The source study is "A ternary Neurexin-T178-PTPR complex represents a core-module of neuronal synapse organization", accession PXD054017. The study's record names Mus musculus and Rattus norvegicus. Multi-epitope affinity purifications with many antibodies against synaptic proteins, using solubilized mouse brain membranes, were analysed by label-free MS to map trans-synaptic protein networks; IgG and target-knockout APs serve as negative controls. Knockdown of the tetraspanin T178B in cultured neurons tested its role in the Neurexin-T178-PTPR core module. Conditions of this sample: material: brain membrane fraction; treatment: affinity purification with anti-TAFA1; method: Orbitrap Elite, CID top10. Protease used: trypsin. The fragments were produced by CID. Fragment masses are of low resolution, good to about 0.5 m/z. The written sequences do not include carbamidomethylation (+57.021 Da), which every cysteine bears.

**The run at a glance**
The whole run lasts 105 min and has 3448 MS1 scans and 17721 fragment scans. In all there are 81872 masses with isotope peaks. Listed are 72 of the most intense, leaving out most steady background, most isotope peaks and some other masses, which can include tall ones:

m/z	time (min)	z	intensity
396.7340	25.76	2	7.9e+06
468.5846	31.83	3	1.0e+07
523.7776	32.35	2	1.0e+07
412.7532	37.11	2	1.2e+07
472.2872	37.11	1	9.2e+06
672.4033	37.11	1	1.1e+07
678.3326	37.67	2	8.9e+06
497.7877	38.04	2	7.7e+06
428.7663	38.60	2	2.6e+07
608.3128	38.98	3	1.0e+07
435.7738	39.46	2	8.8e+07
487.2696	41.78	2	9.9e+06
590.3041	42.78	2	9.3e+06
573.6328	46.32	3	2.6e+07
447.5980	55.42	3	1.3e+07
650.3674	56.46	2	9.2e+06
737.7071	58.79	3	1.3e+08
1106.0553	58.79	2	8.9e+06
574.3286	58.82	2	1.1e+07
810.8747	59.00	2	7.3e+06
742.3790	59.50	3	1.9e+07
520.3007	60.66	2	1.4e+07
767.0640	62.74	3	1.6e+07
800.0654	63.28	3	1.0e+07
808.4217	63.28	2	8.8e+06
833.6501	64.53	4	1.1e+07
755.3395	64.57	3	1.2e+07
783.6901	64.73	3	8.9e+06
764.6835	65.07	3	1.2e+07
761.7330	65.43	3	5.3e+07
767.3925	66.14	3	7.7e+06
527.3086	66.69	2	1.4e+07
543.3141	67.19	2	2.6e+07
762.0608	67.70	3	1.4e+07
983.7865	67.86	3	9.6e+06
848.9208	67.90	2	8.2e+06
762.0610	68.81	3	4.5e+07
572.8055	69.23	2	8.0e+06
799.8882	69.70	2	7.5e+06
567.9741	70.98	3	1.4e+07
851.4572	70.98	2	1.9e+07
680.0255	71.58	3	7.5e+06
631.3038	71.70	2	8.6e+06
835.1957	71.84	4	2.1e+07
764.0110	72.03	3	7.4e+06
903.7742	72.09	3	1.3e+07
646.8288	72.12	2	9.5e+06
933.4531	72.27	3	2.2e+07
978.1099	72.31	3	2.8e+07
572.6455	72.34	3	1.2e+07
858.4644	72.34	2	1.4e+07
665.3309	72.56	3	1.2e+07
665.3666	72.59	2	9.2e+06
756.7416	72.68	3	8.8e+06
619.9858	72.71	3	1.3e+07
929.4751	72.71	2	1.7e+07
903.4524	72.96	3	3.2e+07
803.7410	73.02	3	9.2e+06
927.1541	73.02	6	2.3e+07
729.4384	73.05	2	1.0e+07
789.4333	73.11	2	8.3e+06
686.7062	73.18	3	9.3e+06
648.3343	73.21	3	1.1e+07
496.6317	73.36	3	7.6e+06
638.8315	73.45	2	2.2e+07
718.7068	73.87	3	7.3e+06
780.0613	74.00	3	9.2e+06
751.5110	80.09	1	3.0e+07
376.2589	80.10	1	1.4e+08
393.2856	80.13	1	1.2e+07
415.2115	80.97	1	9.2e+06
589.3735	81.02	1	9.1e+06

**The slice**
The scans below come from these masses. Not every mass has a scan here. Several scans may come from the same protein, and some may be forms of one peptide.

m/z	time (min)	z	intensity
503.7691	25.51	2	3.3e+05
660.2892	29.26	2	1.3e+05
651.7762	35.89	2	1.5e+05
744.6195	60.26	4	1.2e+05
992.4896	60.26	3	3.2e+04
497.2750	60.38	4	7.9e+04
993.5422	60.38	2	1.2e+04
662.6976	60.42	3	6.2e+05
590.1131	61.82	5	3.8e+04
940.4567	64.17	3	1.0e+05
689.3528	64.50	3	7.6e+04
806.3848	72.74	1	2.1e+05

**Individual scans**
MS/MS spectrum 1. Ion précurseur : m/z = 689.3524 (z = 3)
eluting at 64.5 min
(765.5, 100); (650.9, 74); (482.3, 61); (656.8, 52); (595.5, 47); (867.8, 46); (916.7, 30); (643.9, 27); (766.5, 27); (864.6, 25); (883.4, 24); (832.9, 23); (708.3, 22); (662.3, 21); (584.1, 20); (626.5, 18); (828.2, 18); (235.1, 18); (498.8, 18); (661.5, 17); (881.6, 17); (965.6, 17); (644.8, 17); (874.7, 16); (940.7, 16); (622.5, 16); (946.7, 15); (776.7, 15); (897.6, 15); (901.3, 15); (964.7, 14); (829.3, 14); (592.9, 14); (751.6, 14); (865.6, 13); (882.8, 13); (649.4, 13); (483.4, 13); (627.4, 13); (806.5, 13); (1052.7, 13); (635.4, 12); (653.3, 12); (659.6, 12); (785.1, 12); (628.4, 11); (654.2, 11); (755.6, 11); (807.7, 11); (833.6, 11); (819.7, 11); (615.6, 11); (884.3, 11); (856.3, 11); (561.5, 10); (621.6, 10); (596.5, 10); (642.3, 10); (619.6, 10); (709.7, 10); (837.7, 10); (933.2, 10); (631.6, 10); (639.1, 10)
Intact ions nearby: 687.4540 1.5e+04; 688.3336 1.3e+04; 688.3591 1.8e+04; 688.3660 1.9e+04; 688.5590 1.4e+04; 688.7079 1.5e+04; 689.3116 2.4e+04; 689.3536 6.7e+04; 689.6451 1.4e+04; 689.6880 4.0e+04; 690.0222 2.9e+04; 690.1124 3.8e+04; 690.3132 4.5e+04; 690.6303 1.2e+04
Marked peaks:
y(4)	482.3
y(5)	595.5
y(6)	708.3
y(7)	765.5
y(8)	864.6
y(9)	965.6
y(10)	1052.7
y(15)++	776.7
y(17)++	916.7
b(2)	235.1
b(8)	901.3
b(18)++	946.7
y(17)-H3PO4++	867.8
b(11)-H2O++	592.9
b(18)-H3PO4++	897.6
precursor-H3PO4+++	656.8
y(5) isotope	596.5
y(7) isotope	766.5
y(8) isotope	865.6
Suggested sequence: HPS(+79.97)LPDSSLSTVGILGLHR, probability 0.85; or HPSLPDS(+79.97)SLSTVGILGLHR, probability 0.05
Too few site-determining ions to place the modification firmly.
Source protein: Voltage-gated inwardly rectifying potassium channel KCNH7 (Kcnh7, Q9ER47)

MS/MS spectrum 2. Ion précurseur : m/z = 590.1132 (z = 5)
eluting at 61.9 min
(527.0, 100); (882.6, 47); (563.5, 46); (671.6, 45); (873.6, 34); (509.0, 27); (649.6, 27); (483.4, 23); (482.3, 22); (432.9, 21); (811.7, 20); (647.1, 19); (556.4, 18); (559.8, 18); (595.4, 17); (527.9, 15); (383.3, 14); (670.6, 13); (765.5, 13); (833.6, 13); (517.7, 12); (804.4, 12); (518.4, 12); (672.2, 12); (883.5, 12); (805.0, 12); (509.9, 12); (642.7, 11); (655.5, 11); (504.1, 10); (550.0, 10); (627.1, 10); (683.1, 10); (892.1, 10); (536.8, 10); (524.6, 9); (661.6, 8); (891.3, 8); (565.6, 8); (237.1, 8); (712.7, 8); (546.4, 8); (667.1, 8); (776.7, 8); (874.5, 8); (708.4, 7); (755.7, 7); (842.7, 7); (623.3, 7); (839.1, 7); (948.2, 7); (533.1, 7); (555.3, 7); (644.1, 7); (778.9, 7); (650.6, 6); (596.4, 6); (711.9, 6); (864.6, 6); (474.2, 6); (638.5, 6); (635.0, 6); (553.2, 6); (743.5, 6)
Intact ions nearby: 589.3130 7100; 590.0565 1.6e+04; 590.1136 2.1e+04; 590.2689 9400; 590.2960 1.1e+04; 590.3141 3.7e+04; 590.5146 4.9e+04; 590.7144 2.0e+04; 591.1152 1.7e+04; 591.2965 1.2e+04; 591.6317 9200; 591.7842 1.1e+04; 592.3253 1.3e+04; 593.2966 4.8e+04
Marked peaks: -
Suggested sequence: no peptide assigned

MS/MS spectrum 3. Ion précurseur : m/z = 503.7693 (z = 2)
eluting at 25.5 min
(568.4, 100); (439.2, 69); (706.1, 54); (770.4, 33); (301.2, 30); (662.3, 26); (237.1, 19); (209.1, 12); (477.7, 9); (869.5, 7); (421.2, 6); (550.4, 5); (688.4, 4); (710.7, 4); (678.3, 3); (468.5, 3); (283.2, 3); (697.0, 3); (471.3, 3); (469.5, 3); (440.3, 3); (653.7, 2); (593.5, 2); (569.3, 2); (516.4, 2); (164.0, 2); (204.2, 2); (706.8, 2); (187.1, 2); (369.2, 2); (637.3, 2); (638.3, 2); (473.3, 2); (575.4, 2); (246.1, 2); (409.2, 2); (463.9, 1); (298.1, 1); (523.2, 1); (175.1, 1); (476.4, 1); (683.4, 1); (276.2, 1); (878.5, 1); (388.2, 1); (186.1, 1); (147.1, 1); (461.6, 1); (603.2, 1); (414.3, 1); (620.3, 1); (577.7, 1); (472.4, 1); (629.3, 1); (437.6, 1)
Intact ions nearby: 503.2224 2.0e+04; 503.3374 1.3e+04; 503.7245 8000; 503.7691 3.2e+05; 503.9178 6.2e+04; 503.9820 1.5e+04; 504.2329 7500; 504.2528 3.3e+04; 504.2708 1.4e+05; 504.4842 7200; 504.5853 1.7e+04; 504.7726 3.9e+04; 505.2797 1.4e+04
Marked peaks:
y(3)	301.2
y(5)	471.3
y(6)	568.4
y(8)	770.4
y(9)	869.5
b(2)	237.1
b(4)	439.2
y(3)-H2O	283.2
y(6)-H2O	550.4
b(4)-H2O	421.2
b(7)-H2O	688.4
a(2)	209.1
a(7)	678.3
b(4) isotope	440.3
y(5) isotope	472.4
y(6) isotope	569.3
Suggested sequence: HVSDPGLPGK, probability 0.99
Source protein: Voltage-gated inwardly rectifying potassium channel KCNH7 (Kcnh7, Q9ER47)

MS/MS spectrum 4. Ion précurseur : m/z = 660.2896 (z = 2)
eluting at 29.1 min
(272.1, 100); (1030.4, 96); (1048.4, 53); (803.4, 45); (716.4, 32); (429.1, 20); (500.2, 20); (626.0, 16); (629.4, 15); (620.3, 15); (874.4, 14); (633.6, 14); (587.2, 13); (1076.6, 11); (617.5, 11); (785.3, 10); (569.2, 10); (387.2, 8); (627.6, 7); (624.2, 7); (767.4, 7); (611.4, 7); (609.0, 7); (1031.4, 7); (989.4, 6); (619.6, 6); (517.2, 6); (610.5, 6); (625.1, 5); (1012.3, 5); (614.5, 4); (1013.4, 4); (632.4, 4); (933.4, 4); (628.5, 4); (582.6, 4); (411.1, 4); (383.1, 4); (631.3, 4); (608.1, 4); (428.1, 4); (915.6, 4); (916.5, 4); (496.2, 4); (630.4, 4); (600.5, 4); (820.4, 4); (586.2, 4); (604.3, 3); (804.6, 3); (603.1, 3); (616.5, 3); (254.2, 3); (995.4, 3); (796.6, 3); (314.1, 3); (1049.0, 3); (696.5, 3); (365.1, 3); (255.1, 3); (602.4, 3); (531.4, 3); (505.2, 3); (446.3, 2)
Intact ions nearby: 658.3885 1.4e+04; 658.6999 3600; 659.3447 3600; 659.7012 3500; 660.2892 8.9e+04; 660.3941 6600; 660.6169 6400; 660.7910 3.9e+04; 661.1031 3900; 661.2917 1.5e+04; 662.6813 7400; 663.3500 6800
Marked peaks:
y(2)	272.1
y(3)	387.2
y(5)	629.4
y(6)	716.4
y(7)	803.4
y(8)	874.4
y(9)	989.4
y(10)	1076.6
b(4)	446.3
b(5)	517.2
b(6)	604.3
b(8)	820.4
b(9)	933.4
b(10)	1048.4
y(2)-H2O	254.2
y(7)-H2O	785.3
b(3)-NH3	314.1
b(4)-H2O	428.1
b(4)-NH3	429.1
b(6)-H2O	586.2
b(6)-NH3	587.2
b(10)-H2O	1030.4
b(5)-NH3 or y(4)	500.2
y(5) isotope	630.4
Suggested sequence: QDSDASSELDPR, probability 0.99
Source protein: Voltage-gated inwardly rectifying potassium channel KCNH7 (Kcnh7, Q9ER47)

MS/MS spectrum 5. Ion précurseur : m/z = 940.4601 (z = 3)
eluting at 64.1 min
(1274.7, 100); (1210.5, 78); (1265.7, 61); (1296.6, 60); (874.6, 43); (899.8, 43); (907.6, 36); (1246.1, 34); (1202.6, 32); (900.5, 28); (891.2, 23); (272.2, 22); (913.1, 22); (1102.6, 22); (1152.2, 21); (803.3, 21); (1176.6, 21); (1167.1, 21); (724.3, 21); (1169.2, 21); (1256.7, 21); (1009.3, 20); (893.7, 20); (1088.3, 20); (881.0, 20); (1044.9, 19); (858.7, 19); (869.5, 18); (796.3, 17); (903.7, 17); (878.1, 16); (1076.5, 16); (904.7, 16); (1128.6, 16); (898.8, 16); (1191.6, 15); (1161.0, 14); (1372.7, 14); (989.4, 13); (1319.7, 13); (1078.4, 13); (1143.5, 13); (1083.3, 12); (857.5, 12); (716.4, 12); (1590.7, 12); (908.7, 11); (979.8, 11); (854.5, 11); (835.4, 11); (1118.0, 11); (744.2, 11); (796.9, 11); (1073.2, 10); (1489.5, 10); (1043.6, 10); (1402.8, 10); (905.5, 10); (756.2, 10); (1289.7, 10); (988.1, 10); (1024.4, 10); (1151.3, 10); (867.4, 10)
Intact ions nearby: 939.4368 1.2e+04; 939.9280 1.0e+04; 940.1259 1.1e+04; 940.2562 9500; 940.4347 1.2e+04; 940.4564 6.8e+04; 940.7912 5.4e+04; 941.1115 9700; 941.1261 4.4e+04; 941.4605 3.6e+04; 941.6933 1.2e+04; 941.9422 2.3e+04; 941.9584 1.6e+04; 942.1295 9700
Relative to scan 4, this peptide measures about 1499.79 Da heavier. Shared peaks include scan 4's y(2), y(6), y(7), y(8), y(9) and y(10).
Marked peaks:
y(2)	272.2
y(6)	716.4
y(7)	803.3
y(8)	874.6
y(9)	989.4
y(10)	1076.5
y(11)	1191.6
y(12)	1319.7
y(13)++	724.3
y(16)++	881.0
y(18)++	988.1
y(19)++	1044.9
y(20)++	1102.6
y(21)++	1167.1
y(22)++	1210.5
y(23)++	1246.1
y(24)++	1296.6
b(13)	1372.7
b(19)++	1009.3
b(22)++	1161.0
b(24)++	1274.7
b(20)-H2O++	1043.6
b(24)-H2O++	1265.7
Suggested sequence: LNTASEDNLTSLLKQDSDASSELDPR, probability 0.99
Source protein: Voltage-gated inwardly rectifying potassium channel KCNH7 (Kcnh7, Q9ER47)

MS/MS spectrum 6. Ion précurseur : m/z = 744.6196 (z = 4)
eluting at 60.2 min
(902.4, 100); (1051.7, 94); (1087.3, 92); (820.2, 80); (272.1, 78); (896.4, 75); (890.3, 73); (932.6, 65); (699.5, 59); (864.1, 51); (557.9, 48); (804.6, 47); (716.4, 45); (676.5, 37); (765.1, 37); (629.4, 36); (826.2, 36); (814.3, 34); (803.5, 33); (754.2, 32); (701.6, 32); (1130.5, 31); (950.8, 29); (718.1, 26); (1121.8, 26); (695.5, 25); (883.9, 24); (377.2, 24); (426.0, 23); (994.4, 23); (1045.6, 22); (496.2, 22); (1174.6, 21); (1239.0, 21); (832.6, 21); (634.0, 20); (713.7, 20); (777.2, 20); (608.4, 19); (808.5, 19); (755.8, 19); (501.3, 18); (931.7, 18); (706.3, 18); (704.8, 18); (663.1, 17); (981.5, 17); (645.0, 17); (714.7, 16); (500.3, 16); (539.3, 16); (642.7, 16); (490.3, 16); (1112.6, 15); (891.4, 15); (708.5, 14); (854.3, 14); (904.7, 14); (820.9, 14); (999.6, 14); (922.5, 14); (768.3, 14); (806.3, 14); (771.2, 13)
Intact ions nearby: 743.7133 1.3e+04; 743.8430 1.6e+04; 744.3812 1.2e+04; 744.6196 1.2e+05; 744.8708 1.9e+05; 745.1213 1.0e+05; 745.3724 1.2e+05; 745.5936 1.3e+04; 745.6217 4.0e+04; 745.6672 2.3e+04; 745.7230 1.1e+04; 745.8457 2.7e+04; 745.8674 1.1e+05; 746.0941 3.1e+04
Relative to scan 5, the neutral mass is about 156.09 Da heavier. Shared peaks include scan 5's y(2), y(6) and y(7). Shifted by that mass, divided by the ion's charge: scan 5's b(19)++ to 1087.3 (b(20)++ here), b(22)++ to 1239.0 (b(23)++ here).
Marked peaks:
y(2)	272.1
y(4)	500.3
y(5)	629.4
y(6)	716.4
y(7)	803.5
y(17)++	931.7
b(9)++	501.3
b(10)++	557.9
b(11)++	608.4
b(13)++	708.5
b(14)++	765.1
b(17)++	950.8
b(18)++	994.4
b(19)++	1051.7
b(19)+++	701.6
b(20)++	1087.3
b(21)++	1130.5
b(21)+++	754.2
b(23)++	1239.0
b(23)+++	826.2
b(24)+++	864.1
b(25)+++	902.4
b(21)-H2O++	1121.8
y(11)-NH3 or b(22)++	1174.6
Suggested sequence: RLNTASEDNLTSLLKQDSDASSELDPR, probability 0.99
Source protein: Voltage-gated inwardly rectifying potassium channel KCNH7 (Kcnh7, Q9ER47)

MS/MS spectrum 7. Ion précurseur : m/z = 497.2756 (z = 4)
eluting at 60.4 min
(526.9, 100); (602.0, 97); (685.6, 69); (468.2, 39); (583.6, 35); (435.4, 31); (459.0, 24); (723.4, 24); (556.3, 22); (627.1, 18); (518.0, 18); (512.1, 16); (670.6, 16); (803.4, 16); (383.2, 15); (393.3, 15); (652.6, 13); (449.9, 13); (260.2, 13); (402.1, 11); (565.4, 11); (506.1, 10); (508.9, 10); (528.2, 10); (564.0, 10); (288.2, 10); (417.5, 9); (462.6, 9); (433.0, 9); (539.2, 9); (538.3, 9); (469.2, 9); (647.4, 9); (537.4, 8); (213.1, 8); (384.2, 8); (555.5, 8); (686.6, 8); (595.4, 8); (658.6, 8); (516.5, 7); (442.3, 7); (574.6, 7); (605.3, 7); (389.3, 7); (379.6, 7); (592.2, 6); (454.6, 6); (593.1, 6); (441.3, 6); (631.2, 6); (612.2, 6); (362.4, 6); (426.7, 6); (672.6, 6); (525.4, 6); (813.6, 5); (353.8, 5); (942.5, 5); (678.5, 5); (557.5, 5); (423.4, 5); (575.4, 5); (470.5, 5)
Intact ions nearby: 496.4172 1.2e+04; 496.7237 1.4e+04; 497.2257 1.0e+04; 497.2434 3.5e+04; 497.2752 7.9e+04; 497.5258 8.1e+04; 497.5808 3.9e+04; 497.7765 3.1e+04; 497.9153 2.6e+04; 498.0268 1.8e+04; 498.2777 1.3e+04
Marked peaks:
y(3)++	213.1
y(5)	595.4
y(8)++	433.0
y(10)++	526.9
y(11)++	583.6
y(12)++	627.1
y(13)++	670.6
b(4)	435.4
b(6)	647.4
b(8)-H2O	803.4
b(9)-H2O++	459.0
y(10)-H2O++ or y(15)+++	518.0
Suggested sequence: HPSLPDSSLSTVGILGLHR, probability 0.98
Source protein: Voltage-gated inwardly rectifying potassium channel KCNH7 (Kcnh7, Q9ER47)

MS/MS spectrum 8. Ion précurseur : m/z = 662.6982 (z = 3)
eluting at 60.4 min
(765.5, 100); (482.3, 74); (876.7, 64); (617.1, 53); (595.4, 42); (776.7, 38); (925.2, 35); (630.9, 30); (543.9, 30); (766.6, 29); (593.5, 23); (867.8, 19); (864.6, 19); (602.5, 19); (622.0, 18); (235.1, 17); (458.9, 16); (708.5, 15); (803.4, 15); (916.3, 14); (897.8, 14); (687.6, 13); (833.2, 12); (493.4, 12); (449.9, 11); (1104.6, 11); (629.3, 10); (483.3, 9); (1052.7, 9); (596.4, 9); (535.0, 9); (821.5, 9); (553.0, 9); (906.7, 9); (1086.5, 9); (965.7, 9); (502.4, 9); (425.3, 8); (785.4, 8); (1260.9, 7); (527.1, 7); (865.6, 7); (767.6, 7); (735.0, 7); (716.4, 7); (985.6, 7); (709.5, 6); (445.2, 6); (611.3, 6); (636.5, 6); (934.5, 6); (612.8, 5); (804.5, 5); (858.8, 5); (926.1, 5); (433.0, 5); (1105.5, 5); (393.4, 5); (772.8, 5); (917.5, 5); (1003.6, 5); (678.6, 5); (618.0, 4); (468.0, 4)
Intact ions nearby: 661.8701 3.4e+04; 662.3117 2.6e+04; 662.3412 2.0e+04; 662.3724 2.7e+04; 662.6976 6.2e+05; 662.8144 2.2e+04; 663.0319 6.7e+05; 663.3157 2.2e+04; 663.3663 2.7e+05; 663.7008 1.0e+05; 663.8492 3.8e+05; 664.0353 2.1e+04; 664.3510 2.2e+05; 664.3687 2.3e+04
The same neutral mass as scan 7, at another charge and at about the same time. Shared peaks include that scan's y(5), y(8)++ and y(10)++.
Marked peaks:
y(3)	425.3
y(4)	482.3
y(5)	595.4
y(6)	708.5
y(7)	765.5
y(8)	864.6
y(8)++	433.0
y(9)	965.7
y(10)	1052.7
y(10)++	527.1
y(15)++	776.7
y(16)++	833.2
y(17)++	876.7
y(18)++	925.2
y(18)+++	617.1
b(2)	235.1
b(8)	821.5
b(9)	934.5
b(9)++	468.0
b(12)++	611.3
b(18)++	906.7
b(6)-H2O	629.3
b(7)-H2O	716.4
b(8)-H2O	803.4
b(9)-H2O++	458.9
b(10)-H2O++	502.4
b(11)-H2O	1104.6
b(11)-H2O++	553.0
b(12)-H2O++	602.5
b(13)-H2O++	630.9
b(14)-H2O++	687.6
b(18)-H2O++	897.8
y(5) isotope	596.4
y(6) isotope	709.5
y(7) isotope	766.6
b(8)-H2O isotope	804.5
y(8) isotope	865.6
b(11)-H2O isotope	1105.5
Suggested sequence: HPSLPDSSLSTVGILGLHR, probability 0.99
Source protein: Voltage-gated inwardly rectifying potassium channel KCNH7 (Kcnh7, Q9ER47)

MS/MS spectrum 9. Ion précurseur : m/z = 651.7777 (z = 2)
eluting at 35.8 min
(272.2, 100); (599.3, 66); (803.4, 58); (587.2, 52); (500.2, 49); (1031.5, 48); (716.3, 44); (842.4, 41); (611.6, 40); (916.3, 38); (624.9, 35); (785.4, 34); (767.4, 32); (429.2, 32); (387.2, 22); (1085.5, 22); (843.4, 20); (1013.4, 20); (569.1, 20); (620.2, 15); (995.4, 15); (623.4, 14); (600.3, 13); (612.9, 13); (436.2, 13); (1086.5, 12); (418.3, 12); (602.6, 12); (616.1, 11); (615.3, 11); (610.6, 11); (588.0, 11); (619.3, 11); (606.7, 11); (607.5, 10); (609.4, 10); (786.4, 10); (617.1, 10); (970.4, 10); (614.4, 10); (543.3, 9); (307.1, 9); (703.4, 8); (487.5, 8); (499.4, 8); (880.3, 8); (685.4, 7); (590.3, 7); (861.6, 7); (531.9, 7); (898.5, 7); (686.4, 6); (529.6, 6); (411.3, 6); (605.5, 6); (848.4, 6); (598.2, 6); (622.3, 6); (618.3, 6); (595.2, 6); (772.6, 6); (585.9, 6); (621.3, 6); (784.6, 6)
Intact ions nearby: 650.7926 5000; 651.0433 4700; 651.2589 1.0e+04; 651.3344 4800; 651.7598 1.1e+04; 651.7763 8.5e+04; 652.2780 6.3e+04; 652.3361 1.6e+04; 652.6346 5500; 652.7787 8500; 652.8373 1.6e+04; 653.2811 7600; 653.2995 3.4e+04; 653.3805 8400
Against scan 4, the neutral mass is about 17.02 Da lighter. The peaks in common include scan 4's y(2), y(3), y(6) and y(7). Shifted by that mass: that scan's b(4) to 429.2, b(6) to 587.2, b(9) to 916.3, b(10) to 1031.5.
Marked peaks:
y(2)	272.2
y(3)	387.2
y(6)	716.3
y(7)	803.4
b(4)	429.2
b(6)	587.2
b(9)	916.3
b(10)	1031.5
b(4)-H2O	411.3
b(9)-H2O	898.5
b(10)-H2O	1013.4
b(5) or y(4)	500.2
b(6) isotope	588.0
Suggested sequence: (-17.03)-QDSDASSELDPR, probability 0.99
Source protein: Voltage-gated inwardly rectifying potassium channel KCNH7 (Kcnh7, Q9ER47)

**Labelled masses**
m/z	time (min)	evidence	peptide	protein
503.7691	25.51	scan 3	HVSDPGLPGK	Kcnh7
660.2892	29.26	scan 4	QDSDASSELDPR	Kcnh7
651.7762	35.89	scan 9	(-17.03)-QDSDASSELDPR	Kcnh7
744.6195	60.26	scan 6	RLNTASEDNLTSLLKQDSDASSELDPR	Kcnh7
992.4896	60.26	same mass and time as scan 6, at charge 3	RLNTASEDNLTSLLKQDSDASSELDPR	Kcnh7
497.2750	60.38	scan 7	HPSLPDSSLSTVGILGLHR	Kcnh7
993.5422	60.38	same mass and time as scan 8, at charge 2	HPSLPDSSLSTVGILGLHR	Kcnh7
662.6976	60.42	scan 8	HPSLPDSSLSTVGILGLHR	Kcnh7
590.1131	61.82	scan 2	unassigned	-
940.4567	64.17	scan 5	LNTASEDNLTSLLKQDSDASSELDPR	Kcnh7
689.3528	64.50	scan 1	HPS(+79.97)LPDSSLSTVGILGLHR (site uncertain)	Kcnh7
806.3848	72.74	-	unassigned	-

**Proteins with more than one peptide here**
- Scans 1, 3, 4, 5, 6, 7, 8 and 9: 5 peptides of Voltage-gated inwardly rectifying potassium channel KCNH7 (Kcnh7, Q9ER47). These scans cover residues 1130-1156 and 1167-1195 of its 1195 residues.